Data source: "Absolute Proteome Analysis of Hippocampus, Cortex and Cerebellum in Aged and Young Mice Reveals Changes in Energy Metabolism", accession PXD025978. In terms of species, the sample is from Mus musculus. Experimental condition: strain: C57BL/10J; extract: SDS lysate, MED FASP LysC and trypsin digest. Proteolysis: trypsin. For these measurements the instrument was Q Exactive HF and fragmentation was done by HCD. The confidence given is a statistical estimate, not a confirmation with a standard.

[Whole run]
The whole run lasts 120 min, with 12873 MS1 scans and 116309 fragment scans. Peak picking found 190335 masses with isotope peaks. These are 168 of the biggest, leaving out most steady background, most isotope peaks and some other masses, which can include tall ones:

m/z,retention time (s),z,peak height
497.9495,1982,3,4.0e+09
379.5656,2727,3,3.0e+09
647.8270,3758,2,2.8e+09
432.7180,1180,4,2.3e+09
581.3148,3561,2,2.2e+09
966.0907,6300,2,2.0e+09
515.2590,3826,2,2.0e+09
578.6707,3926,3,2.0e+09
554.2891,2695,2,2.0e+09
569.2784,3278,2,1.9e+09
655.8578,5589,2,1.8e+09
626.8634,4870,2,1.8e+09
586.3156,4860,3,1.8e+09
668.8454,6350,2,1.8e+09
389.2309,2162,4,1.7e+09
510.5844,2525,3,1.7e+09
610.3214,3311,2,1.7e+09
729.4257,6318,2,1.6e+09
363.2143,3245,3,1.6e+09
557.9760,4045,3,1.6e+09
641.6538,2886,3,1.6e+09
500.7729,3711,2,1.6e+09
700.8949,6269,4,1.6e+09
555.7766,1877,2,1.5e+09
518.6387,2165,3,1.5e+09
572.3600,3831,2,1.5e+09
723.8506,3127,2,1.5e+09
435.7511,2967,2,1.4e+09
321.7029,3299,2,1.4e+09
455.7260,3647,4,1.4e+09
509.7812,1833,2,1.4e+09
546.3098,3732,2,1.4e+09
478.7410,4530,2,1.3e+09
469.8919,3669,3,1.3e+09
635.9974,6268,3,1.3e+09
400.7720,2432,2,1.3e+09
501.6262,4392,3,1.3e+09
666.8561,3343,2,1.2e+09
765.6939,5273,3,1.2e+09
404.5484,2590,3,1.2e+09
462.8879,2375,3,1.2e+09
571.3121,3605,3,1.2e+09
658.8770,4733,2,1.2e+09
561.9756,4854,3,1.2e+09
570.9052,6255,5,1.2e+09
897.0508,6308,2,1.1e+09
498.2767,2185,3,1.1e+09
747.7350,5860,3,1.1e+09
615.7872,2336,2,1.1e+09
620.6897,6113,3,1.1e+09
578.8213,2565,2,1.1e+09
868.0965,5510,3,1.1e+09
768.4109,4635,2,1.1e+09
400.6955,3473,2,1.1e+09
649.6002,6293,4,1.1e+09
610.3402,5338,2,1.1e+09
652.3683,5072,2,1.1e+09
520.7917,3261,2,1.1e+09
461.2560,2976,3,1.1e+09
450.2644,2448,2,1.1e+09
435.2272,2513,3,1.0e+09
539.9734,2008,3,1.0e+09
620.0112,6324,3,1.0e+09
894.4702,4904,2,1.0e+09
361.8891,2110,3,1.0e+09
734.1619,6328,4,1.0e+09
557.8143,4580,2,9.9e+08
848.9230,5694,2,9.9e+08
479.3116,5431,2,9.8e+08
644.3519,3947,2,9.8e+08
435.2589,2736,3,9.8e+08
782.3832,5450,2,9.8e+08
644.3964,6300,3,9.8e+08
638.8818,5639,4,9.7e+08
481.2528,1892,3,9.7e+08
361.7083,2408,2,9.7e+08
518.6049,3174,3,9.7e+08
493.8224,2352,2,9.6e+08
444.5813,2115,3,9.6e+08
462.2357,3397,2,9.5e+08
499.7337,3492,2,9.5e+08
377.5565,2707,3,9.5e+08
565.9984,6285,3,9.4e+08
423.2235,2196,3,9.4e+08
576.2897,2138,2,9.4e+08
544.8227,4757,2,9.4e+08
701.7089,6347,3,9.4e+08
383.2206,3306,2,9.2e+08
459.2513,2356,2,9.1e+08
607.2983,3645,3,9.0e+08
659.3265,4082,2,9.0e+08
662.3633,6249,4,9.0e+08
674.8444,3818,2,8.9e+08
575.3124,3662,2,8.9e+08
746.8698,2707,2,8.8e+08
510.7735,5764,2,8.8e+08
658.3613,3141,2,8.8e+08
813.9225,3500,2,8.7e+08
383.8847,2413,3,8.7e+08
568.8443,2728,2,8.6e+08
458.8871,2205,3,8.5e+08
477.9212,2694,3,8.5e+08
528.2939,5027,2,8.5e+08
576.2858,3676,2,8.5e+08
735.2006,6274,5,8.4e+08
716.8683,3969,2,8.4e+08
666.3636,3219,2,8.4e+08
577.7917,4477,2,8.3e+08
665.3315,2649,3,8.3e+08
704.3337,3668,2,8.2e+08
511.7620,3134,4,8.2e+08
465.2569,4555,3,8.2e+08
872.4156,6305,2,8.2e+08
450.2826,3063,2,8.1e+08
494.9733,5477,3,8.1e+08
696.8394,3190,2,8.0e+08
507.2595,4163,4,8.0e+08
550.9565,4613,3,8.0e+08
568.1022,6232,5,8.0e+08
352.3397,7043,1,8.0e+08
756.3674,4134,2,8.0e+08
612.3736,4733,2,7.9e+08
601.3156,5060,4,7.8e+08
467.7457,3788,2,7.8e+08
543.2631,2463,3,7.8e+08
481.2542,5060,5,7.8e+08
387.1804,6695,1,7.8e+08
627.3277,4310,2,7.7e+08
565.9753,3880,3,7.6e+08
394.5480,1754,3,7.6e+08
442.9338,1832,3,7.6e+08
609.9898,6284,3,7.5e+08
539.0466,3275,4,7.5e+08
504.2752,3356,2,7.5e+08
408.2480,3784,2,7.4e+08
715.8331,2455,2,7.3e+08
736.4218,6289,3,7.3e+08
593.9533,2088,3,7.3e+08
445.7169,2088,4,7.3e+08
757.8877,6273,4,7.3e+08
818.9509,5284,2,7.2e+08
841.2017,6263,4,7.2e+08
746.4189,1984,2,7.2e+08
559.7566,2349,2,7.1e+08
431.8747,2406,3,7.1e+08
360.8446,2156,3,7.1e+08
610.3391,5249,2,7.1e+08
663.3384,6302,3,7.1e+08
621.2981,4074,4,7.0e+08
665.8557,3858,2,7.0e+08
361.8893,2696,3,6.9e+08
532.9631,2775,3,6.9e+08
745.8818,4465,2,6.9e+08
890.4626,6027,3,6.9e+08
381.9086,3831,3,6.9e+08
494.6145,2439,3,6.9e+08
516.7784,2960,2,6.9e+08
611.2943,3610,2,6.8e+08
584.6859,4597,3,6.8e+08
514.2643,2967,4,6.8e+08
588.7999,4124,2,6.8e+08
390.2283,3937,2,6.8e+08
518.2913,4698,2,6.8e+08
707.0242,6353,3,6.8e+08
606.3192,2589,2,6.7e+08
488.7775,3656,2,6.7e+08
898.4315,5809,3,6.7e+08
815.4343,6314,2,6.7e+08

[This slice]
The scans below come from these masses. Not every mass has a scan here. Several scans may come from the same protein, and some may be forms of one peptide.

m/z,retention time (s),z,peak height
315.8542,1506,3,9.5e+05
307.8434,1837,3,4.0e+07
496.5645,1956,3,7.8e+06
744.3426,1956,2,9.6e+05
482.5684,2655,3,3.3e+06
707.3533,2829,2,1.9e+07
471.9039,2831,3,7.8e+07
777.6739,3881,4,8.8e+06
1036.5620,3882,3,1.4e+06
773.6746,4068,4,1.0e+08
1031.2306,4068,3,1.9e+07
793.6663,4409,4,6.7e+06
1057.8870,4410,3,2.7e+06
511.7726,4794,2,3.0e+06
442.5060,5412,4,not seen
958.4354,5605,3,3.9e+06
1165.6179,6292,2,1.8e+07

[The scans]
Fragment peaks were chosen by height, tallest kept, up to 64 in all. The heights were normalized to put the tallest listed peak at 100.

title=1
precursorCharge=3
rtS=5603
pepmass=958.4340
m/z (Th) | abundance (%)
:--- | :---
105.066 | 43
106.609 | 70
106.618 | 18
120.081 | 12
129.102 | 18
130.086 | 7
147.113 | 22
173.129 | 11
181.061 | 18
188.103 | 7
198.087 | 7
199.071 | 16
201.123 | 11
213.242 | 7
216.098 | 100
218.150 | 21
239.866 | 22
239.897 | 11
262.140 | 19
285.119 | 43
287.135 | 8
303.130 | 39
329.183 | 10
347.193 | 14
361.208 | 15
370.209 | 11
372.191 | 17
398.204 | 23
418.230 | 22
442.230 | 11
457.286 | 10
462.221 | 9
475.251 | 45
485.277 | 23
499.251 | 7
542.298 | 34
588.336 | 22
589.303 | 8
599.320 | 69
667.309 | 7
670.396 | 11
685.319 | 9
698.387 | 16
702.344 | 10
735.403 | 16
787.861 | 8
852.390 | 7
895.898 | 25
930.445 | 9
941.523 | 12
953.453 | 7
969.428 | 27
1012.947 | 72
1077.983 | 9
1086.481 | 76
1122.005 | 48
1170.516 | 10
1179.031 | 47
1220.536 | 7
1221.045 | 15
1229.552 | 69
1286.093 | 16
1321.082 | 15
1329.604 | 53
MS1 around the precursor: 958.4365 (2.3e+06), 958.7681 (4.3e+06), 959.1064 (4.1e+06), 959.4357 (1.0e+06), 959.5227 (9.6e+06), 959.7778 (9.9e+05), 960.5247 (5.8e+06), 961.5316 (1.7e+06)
Interpretation: SQSLTNAFSFSESSFFRSSANEDEAK (prob. 0.99)
Protein: Synapsin-2 (Syn2, Q64332)
Marked peaks: 216.098 b2, 1086.481 y19^2, 1012.947 y18^2, 1229.552 y22^2, 1329.604 y24^2, 1122.005 y20^2, 1179.031 y21^2, 285.119 b3-H2O, 303.130 b3, 969.428 y17^2, 895.898 y16^2, 398.204 b4-H2O, 147.113 y1, 218.150 y2, 129.102 y1-H2O, 1286.093 y23^2, 199.071 b2-NH3, 1221.045 y22-NH3^2, 1321.082 y24-NH3^2, 347.193 y3, 120.081 Imm-F, 201.123 y2-NH3, 1170.516 y21-NH3^2, 329.183 y3-H2O, 702.344 b7, 685.319 b7-NH3, 462.221 y4, 1077.983 y19-NH3^2, 787.861 y14^2, 287.135 y5-H2O^2, 499.251 b5-H2O, 198.087 b2-H2O, 852.390 y15^2, 188.103 a2, 130.086 y1-NH3, 953.453 b17-H2O^2, 1220.536 y22-H2O^2

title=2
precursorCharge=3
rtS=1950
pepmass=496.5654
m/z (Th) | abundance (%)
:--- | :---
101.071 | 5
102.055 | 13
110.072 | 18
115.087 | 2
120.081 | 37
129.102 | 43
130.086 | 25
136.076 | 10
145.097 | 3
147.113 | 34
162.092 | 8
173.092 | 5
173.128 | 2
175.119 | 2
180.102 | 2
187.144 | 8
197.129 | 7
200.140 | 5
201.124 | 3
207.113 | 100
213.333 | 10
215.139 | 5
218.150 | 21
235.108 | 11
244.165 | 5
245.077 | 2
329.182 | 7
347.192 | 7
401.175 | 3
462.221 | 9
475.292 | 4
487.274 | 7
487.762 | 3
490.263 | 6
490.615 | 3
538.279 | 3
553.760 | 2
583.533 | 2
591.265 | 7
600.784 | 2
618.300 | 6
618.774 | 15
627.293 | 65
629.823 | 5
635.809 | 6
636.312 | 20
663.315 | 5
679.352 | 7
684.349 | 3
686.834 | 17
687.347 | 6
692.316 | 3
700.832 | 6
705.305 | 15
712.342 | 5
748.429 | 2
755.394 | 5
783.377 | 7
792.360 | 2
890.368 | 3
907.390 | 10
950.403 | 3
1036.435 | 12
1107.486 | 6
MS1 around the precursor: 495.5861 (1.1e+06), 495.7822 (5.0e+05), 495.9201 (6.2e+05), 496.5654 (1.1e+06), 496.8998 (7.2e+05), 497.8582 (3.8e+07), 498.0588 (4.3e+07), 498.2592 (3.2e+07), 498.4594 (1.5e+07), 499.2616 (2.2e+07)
Against scan 1, the neutral mass is about 1385.61 Da lighter. The peaks in common include that scan's y1, y2, y3 and y4.
Interpretation: SFFRSSANEDEAK (prob. 0.99)
Protein: Synapsin-2 (Syn2, Q64332)
Marked peaks: 207.113 a2, 627.293 y11^2, 129.102 y1-H2O, 120.081 Imm-F, 147.113 y1, 130.086 y1-NH3, 218.150 y2, 618.774 y11-NH3^2, 705.305 y6, 102.055 Imm-E, 235.108 b2, 462.221 y4, 591.265 y5, 347.192 y3, 329.182 y3-H2O, 783.377 b7, 700.832 y12^2, 712.342 b6, 200.140 y2-H2O, 538.279 b4, 692.316 y12-NH3^2, 684.349 a6, 201.124 y2-NH3, 950.403 y9, 553.760 y10^2, 245.077 int ED

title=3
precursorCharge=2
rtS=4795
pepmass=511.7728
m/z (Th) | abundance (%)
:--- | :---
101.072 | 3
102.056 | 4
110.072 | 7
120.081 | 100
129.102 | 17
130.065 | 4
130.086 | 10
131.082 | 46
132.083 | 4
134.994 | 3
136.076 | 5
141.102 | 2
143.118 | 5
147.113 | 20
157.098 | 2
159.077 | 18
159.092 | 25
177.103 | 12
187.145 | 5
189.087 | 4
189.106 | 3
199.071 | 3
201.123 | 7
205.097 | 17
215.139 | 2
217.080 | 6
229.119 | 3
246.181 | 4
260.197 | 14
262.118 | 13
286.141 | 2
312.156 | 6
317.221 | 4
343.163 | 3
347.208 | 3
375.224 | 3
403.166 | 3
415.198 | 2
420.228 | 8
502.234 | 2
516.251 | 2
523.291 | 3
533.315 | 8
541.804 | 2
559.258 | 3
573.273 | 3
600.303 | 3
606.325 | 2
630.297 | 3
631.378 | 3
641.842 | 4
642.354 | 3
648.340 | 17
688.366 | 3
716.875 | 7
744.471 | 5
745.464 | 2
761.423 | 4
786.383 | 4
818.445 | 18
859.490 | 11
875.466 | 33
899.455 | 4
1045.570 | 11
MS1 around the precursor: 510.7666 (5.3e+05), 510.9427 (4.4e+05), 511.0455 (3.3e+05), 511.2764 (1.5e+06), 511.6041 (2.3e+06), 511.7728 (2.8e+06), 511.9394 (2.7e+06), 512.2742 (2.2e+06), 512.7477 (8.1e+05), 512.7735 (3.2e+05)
Interpretation: FGGLDICAVK (prob. 0.99)
Protein: Synapsin-2 (Syn2, Q64332) (or a close relative)
Marked peaks: 120.081 Imm-F, 875.466 y9, 147.113 y1, 818.445 y8, 648.340 y6, 205.097 b2, 129.102 y1-H2O, 262.118 b3, 177.103 a2, 130.086 y1-NH3, 420.228 y4, 533.315 y5, 201.123 int LD-CO, 246.181 y2, 317.221 y3, 761.423 y7, 403.166 int DICA, 343.163 int GGLD, 229.119 int LD, 286.141 int GLD

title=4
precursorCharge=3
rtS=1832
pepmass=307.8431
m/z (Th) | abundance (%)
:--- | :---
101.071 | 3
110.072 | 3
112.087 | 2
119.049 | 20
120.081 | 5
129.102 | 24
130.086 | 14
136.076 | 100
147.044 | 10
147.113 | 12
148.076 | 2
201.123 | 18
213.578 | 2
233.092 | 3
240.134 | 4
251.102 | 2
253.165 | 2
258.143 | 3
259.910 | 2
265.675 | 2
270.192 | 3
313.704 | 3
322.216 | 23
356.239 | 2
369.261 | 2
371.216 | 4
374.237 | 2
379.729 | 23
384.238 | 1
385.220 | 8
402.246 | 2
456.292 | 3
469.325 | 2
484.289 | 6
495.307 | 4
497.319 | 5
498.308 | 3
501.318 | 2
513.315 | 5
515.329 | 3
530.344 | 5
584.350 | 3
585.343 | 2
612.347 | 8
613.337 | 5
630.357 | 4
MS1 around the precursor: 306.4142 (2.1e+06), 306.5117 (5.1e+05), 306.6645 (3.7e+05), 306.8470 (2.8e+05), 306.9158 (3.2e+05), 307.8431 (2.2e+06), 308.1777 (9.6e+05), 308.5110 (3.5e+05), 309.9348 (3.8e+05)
Interpretation: YDIRVQK (prob. 0.99)
Protein: Synapsin-2 (Syn2, Q64332)
Marked peaks: 136.076 Imm-Y, 129.102 y1-H2O, 322.216 y5^2, 379.729 y6^2, 130.086 y1-NH3, 147.113 y1, 385.220 int DIR, 484.289 int DIRV, 497.319 int IRVQ, 530.344 y4, 513.315 y4-NH3, 371.216 y6-NH3^2, 258.143 y2-NH3, 101.071 Imm-Q, 313.704 y5-NH3^2, 270.192 int IR, 369.261 int IRV, 251.102 a2, 265.675 y4^2, 112.087 Imm-R-NH3, 374.237 y3, 384.238 int RVQ

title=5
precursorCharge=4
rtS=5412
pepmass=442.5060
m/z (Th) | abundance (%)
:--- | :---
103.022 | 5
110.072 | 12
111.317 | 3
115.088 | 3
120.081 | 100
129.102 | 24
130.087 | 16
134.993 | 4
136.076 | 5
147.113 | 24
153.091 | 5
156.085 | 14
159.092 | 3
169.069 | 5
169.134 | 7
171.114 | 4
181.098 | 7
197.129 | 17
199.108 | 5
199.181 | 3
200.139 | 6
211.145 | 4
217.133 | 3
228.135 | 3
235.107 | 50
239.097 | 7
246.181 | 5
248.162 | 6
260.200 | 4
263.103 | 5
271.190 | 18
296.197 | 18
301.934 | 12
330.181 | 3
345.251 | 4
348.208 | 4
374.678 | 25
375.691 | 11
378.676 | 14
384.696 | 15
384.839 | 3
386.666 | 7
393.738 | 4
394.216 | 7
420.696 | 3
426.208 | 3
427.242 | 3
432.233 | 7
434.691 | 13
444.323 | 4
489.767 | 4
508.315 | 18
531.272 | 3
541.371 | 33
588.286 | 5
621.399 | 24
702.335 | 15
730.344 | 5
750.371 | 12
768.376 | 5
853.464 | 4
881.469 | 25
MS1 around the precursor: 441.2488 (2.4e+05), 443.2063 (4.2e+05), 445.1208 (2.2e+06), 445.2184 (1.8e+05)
Interpretation: HREMLTLPTFPVVVK (prob. 0.99)
Protein: Synapsin-2 (Syn2, Q64332)
Marked peaks: 120.081 Imm-F, 541.371 y5, 881.469 b7, 147.113 y1, 129.102 y1-H2O, 271.190 y5^2, 296.197 int PVV, 197.129 int PV, 130.087 y1-NH3, 384.696 b6^2, 750.371 b6-H2O, 110.072 Imm-H, 375.691 b6-H2O^2, 432.233 b7-H2O^2, 181.098 int PT-H2O, 169.134 int PV-CO, 199.108 int PT, 768.376 b6, 246.181 y2, 489.767 b8^2, 171.114 int PT-CO, 211.145 int LP, 444.323 y4, 345.251 y3

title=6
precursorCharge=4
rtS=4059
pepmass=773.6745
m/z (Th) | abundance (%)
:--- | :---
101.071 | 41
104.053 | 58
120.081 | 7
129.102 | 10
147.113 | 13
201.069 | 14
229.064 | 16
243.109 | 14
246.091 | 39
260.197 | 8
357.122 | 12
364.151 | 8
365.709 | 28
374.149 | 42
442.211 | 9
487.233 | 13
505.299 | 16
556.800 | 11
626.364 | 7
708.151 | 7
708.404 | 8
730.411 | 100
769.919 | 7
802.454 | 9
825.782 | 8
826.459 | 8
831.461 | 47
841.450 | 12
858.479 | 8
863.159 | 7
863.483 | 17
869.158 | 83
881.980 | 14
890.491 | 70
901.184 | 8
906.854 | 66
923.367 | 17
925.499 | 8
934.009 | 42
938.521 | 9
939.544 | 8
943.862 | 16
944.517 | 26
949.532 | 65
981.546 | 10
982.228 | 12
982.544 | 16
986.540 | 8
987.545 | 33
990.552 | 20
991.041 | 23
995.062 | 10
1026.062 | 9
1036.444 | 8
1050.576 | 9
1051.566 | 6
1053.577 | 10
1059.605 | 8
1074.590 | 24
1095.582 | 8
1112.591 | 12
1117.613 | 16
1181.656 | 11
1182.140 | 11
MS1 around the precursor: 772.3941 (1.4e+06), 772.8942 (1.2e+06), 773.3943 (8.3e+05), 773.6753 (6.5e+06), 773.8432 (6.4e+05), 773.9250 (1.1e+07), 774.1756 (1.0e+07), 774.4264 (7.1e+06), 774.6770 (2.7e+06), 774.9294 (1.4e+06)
Interpretation: MNQLLSRTPALSPQRPLTTQQPQSGTLK (prob. 0.99)
Protein: Synapsin-2 (Syn2, Q64332)
Marked peaks: 730.411 y7, 869.158 y24^3, 890.491 y16^2, 906.854 y25^3, 949.532 y26^3, 104.053 Imm-M, 831.461 y23^3, 934.009 y17^2, 374.149 b3, 101.071 Imm-Q, 246.091 b2, 987.545 y27^3, 365.709 y7^2, 944.517 b8, 1074.590 y20^2, 990.552 y18^2, 229.064 b2-NH3, 505.299 y5, 982.544 b27^3, 1117.613 b20^2, 243.109 int NQ, 881.980 y16-NH3^2, 487.233 b4, 147.113 y1, 841.450 y8-NH3, 1112.591 b10, 357.122 b3-NH3, 556.800 b10^2, 1181.656 b21^2, 129.102 y1-H2O, 1053.577 b19^2, 981.546 y18-H2O^2, 802.454 y22^3, 1026.062 y19^2, 260.197 y2, 986.540 y9, 858.479 y8, 1095.582 b10-NH3, 925.499 y17-NH3^2

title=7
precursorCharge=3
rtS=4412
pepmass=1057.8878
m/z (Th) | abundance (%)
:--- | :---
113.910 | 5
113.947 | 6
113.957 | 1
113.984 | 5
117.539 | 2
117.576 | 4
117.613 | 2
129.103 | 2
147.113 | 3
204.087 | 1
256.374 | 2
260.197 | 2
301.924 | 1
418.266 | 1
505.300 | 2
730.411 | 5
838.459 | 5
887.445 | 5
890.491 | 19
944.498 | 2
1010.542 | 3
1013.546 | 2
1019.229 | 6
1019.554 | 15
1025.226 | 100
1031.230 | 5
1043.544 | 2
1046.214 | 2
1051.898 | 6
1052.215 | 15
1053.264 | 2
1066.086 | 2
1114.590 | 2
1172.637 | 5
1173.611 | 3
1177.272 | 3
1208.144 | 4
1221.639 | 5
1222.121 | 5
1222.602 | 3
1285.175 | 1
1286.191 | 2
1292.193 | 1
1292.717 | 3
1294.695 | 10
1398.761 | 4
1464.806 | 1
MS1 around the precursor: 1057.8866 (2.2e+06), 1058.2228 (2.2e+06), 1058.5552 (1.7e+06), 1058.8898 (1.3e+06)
Relative to scan 6, this peptide measures about 79.97 Da heavier. The peaks in common include scan 6's b8, y1, y2, y5, y7 and y16^2. Shifted by that mass, divided by the ion's charge: scan 6's y20^2 to 1114.590.
Interpretation: MNQLLSRTPALS(ph)PQRPLTTQQPQSGTLK (prob. 0.85)
Protein: Synapsin-2 (Syn2, Q64332)
Marked peaks: 1025.226 precursor-H3PO4^3, 890.491 y16^2, 1052.215 precursor-NH3^3, 1294.695 b12-H3PO4, 887.445 b15^2, 730.411 y7, 1172.637 b21-H3PO4^2, 838.459 b15-H3PO4^2, 1398.761 y13, 147.113 y1, 129.103 y1-H2O, 260.197 y2, 505.300 y5, 944.498 b8, 1114.590 y20^2, 418.266 y4, 1285.175 b23-H3PO4^2

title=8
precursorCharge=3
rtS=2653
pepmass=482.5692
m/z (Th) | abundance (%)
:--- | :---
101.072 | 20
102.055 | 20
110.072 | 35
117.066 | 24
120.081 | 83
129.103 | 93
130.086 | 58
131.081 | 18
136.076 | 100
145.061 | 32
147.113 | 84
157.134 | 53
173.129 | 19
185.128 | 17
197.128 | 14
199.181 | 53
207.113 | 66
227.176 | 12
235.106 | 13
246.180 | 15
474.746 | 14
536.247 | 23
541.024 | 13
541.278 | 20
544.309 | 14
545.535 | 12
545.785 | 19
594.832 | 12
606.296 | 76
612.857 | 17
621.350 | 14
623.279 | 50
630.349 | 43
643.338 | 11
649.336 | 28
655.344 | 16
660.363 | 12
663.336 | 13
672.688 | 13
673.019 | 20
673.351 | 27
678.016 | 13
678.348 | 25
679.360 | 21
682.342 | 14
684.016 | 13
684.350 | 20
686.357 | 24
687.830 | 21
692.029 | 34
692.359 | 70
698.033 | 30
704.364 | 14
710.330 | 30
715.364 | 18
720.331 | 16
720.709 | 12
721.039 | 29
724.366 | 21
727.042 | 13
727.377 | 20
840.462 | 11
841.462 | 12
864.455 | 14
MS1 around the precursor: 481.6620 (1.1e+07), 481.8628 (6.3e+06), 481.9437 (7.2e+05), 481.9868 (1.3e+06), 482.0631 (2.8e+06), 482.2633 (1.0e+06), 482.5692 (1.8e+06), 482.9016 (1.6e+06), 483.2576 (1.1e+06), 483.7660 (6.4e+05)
Interpretation: AYMRTSISGNW(diox)K (prob. 0.85)
Protein: Synapsin-2 (Syn2, Q64332) (or a close relative)
Marked peaks: 136.076 Imm-Y, 129.103 y1-H2O, 147.113 y1, 606.296 y10^2, 207.113 a2, 130.086 y1-NH3, 623.279 y5, 710.330 b6, 536.247 y4, 687.830 y11^2, 235.106 b2

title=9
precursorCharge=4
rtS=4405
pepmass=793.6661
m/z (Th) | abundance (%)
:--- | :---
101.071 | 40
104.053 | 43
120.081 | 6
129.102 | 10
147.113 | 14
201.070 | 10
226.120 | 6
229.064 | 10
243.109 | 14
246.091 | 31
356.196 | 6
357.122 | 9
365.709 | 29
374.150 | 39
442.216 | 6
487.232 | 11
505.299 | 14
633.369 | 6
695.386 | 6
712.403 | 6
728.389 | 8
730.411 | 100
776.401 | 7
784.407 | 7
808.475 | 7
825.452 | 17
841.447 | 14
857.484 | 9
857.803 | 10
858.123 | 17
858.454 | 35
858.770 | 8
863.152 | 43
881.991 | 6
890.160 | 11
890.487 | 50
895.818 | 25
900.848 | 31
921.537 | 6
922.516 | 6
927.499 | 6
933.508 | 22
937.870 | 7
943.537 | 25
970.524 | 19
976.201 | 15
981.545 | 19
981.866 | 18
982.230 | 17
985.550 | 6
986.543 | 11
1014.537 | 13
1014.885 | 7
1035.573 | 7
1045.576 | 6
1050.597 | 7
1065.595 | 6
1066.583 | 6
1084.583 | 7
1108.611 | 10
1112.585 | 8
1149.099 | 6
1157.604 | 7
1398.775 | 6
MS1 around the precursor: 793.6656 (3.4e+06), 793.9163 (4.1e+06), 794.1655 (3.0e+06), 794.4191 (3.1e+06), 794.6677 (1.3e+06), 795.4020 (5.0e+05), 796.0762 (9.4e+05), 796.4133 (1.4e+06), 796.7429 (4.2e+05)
Same neutral mass as scan 7, in a different charge state and at about the same time. Recurring here: that scan's y1, y5, y7, y13 and y16^2.
Interpretation: MNQLLSRTPALS(ph)PQRPLTTQQPQSGTLK (prob. 0.95)
Protein: Synapsin-2 (Syn2, Q64332)
Marked peaks: 730.411 y7, 890.487 y16^2, 104.053 Imm-M, 101.071 Imm-Q, 374.150 b3, 858.454 y8, 246.091 b2, 365.709 y7^2, 895.818 y24^3, 943.537 b17-H3PO4^2, 933.508 y25^3, 981.545 y18-H3PO4^2, 858.123 y23^3, 825.452 b7-H2O, 976.201 y26^3, 147.113 y1, 505.299 y5, 243.109 int NQ, 841.447 y8-NH3, 986.543 y9, 487.232 b4, 229.064 b2-NH3, 129.102 y1-H2O, 1108.611 b20-H3PO4^2, 357.122 b3-NH3, 1112.585 b10, 1157.604 b20^2, 1065.595 y20-H3PO4^2, 1149.099 b20-NH3^2, 226.120 int PQ, 356.196 int NQL, 712.403 y7-H2O, 881.991 y16-NH3^2, 1398.775 y13, 633.369 y6

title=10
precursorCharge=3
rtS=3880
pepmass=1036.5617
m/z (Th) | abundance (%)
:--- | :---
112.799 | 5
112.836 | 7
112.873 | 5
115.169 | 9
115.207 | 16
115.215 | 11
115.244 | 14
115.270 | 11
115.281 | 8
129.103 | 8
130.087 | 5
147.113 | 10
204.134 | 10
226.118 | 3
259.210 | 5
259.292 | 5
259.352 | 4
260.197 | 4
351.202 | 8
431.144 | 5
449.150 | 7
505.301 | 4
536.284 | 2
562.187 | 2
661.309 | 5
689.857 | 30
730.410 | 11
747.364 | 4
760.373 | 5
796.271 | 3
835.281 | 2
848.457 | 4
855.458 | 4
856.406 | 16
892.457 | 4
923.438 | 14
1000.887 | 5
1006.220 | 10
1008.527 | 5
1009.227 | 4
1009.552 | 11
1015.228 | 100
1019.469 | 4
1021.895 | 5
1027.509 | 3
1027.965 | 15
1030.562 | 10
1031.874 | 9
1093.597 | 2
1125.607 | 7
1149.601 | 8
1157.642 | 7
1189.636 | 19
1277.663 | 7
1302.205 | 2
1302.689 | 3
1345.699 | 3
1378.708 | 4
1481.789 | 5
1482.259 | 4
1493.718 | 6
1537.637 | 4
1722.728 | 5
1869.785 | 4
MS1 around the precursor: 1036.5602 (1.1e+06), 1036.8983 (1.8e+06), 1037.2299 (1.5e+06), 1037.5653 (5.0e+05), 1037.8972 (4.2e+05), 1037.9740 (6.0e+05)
Against scan 6, this peptide measures about 15.99 Da heavier. Recurring here: that scan's y1, y2, y5 and y7. Shifted by that mass, divided by the ion's charge: that scan's b20^2 to 1125.607, b21^2 to 1189.636.
Interpretation: M(ox)NQLLSRTPALSPQRPLTTQQPQSGTLK (prob. 0.90)
Protein: Synapsin-2 (Syn2, Q64332)
Marked peaks: 1015.228 precursor-CH4SO^3, 1189.636 b21^2, 730.410 y7, 1030.562 precursor-H2O^3, 147.113 y1, 129.103 y1-H2O, 1125.607 b20^2, 130.087 y1-NH3, 260.197 y2, 505.301 y5, 855.458 b15^2, 1345.699 b24^2

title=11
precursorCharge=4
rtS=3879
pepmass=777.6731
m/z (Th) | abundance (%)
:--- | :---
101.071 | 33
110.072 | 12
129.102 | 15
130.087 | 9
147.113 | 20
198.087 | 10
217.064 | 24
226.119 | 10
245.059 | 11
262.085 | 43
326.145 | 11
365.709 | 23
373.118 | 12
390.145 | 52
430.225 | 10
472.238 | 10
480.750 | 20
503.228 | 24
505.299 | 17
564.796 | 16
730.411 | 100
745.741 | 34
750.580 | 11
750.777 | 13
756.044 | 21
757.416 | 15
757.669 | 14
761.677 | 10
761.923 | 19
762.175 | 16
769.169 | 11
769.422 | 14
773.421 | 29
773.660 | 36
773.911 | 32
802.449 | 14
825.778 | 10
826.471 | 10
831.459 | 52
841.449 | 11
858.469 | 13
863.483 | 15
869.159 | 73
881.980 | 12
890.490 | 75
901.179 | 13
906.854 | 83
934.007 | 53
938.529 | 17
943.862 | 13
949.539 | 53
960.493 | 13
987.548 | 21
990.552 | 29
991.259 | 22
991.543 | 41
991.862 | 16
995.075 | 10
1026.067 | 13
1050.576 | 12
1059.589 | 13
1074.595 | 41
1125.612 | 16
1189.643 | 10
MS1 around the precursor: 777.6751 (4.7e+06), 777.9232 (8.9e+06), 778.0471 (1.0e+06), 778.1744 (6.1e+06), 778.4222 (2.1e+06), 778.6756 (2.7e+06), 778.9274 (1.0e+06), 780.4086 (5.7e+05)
Same neutral mass as scan 10, at another charge and at about the same time. Recurring here: scan 10's b20^2, b21^2, y1, y5 and y7.
Interpretation: M(ox)NQLLSRTPALSPQRPLTTQQPQSGTLK (prob. 0.99)
Protein: Synapsin-2 (Syn2, Q64332)
Marked peaks: 730.411 y7, 906.854 y25^3, 890.490 y16^2, 869.159 y24^3, 949.539 y26^3, 934.007 y17^2, 831.459 y23^3, 390.145 b3, 262.085 b2, 1074.595 y20^2, 101.071 Imm-Q, 990.552 y18^2, 773.421 precursor-NH3^4, 503.228 b4, 365.709 y7^2, 987.548 y27^3, 147.113 y1, 480.750 b8^2, 761.923 precursor-CH4SO^4 isotope, 505.299 y5, 564.796 b10^2, 762.175 precursor-CH4SO^4 2nd isotope, 1125.612 b20^2, 129.102 y1-H2O, 802.449 y22^3, 769.422 y14-NH3^2, 1026.067 y19^2, 960.493 b8, 858.469 y8, 881.980 y16-NH3^2, 373.118 b3-NH3, 326.145 b3-CH4SO, 245.059 b2-NH3, 430.225 b7^2, 198.087 b2-CH4SO, 1189.643 b21^2, 761.677 precursor-CH4SO^4, 226.119 int PQ, 825.778 b22^3, 472.238 b8-NH3^2, 130.087 y1-NH3

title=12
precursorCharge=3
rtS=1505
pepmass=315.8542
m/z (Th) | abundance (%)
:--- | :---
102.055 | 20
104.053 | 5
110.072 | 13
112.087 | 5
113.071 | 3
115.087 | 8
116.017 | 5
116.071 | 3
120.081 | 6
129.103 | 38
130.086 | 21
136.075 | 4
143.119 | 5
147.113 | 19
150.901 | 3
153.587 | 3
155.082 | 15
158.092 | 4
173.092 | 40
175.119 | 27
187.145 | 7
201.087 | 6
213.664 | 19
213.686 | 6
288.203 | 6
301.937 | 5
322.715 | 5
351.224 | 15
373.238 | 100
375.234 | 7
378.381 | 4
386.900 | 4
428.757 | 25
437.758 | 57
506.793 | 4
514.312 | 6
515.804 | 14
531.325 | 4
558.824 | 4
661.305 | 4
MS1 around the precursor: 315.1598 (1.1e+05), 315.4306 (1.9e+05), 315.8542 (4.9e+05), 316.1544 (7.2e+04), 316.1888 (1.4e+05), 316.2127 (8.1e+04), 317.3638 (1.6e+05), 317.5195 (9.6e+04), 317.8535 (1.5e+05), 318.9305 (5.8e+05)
Interpretation: AETIRSLR (prob. 0.99)
Protein: Synapsin-2 (Syn2, Q64332) (or a close relative)
Marked peaks: 373.238 y6^2, 437.758 y7^2, 173.092 a2, 175.119 y1, 428.757 y7-H2O^2, 102.055 Imm-E, 375.234 y3, 514.312 y4-NH3, 288.203 y2, 201.087 b2, 322.715 y5^2, 112.087 Imm-R-NH3, 158.092 y1-NH3

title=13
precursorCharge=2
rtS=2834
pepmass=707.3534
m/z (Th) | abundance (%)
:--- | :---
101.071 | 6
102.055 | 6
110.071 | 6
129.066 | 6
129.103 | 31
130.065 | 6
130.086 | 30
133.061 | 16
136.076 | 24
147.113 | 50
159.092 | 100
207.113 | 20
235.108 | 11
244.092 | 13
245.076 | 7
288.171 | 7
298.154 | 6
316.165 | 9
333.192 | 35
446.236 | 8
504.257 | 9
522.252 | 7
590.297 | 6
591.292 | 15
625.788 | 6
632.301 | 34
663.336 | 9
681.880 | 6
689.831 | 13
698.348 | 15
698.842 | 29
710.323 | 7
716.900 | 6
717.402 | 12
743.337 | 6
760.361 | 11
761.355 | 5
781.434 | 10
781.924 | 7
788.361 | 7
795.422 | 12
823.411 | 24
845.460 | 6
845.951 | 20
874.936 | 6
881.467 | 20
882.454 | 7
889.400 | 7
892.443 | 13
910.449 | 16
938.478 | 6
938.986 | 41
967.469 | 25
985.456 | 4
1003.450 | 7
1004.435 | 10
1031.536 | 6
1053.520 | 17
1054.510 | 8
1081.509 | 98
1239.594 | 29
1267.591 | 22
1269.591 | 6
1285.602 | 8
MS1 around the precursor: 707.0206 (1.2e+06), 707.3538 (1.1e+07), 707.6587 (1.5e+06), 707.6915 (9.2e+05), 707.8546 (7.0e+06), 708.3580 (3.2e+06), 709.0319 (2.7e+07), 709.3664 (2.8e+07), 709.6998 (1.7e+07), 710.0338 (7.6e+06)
Relative to scan 8, the neutral mass is about 31.99 Da lighter. Recurring here: scan 8's b2, b6 and y1. Shifted by that mass, divided by the ion's charge: that scan's y4 to 504.257, y5 to 591.292, y10^2 to 590.297.
Interpretation: AYMRTSISGNWK (prob. 0.99)
Protein: Synapsin-2 (Syn2, Q64332) (or a close relative)
Marked peaks: 159.092 Imm-W, 1081.509 b10, 147.113 y1, 333.192 y2, 129.103 y1-H2O, 130.086 y1-NH3, 1239.594 a11, 698.842 precursor-NH3^2, 967.469 b9, 823.411 b7, 136.076 Imm-Y, 1267.591 b11, 207.113 a2, 1053.520 a10, 910.449 b8, 591.292 y5, 698.348 precursor-H2O^2, 892.443 y8, 795.422 a7, 235.108 b2, 316.165 y2-NH3, 504.257 y4, 710.323 b6, 522.252 b4, 882.454 a8, 590.297 y10^2, 625.788 b11-NH3^2, 1031.536 y9-NH3

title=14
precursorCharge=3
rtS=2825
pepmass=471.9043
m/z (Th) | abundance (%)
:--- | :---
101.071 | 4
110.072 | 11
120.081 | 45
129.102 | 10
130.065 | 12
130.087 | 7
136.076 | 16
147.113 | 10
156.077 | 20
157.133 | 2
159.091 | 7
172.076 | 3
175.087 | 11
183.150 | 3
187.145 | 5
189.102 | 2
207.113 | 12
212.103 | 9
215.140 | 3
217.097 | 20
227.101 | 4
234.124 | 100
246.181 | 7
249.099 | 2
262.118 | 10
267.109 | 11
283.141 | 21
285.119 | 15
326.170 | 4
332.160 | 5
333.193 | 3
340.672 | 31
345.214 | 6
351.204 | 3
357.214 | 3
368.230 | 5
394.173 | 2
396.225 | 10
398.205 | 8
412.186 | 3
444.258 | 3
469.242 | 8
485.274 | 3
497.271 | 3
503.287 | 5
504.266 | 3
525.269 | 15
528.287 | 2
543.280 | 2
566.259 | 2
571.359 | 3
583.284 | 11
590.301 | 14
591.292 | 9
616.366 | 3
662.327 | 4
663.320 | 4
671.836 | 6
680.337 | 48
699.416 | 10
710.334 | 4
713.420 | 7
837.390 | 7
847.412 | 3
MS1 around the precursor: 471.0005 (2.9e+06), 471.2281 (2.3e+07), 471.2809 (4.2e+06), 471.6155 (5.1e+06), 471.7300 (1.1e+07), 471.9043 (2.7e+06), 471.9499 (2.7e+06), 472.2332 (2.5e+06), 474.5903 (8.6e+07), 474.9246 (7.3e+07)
Same neutral mass as scan 13, in a different charge state and at about the same time. The peaks in common include scan 13's b6, y1, y2, y4, y5 and y10^2.
Interpretation: AYMRTSISGNWK (prob. 0.99)
Protein: Synapsin-2 (Syn2, Q64332) (or a close relative)
Marked peaks: 217.097 b2-H2O, 136.076 Imm-Y, 590.301 y10^2, 207.113 a2, 147.113 y1, 129.102 y1-H2O, 591.292 y5, 130.087 y1-NH3, 159.091 Imm-W, 671.836 y11^2, 710.334 b6, 663.320 y11-NH3^2, 333.193 y2, 504.266 y4
Another precursor seems to contribute: TIRVTQPLGTPTK (3+, m/z 471.28): 215.140 b2, 345.214 y3, 503.287 y5, 571.359 b5, 616.366 y6, 699.416 b6, 713.420 y7

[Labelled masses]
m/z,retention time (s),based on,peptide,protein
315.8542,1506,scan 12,AETIRSLR,Syn2 (or a close relative)
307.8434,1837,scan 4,YDIRVQK,Syn2
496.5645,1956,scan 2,SFFRSSANEDEAK,Syn2
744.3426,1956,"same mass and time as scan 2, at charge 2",SFFRSSANEDEAK,Syn2
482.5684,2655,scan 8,AYMRTSISGNW(diox)K,Syn2 (or a close relative)
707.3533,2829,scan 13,AYMRTSISGNWK,Syn2 (or a close relative)
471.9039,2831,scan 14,AYMRTSISGNWK,Syn2 (or a close relative)
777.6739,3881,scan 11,M(ox)NQLLSRTPALSPQRPLTTQQPQSGTLK,Syn2
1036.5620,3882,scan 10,M(ox)NQLLSRTPALSPQRPLTTQQPQSGTLK,Syn2
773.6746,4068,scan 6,MNQLLSRTPALSPQRPLTTQQPQSGTLK,Syn2
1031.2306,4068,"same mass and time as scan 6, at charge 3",MNQLLSRTPALSPQRPLTTQQPQSGTLK,Syn2
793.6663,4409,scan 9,MNQLLSRTPALS(ph)PQRPLTTQQPQSGTLK,Syn2
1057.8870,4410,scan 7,MNQLLSRTPALS(ph)PQRPLTTQQPQSGTLK,Syn2
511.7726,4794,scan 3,FGGLDICAVK,Syn2 (or a close relative)
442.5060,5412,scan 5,HREMLTLPTFPVVVK,Syn2
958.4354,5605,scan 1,SQSLTNAFSFSESSFFRSSANEDEAK,Syn2
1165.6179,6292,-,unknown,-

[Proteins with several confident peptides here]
- Scans 1, 2, 3, 4, 5, 6, 7, 8, 9, 10, 11, 12, 13 and 14: 8 peptides of Synapsin-2 (Syn2, Q64332). These scans cover residues 256-270, 313-319, 326-337, 365-374, 415-442 and 544-577 of its 586 residues. 3 of the peptides could also come from a close relative.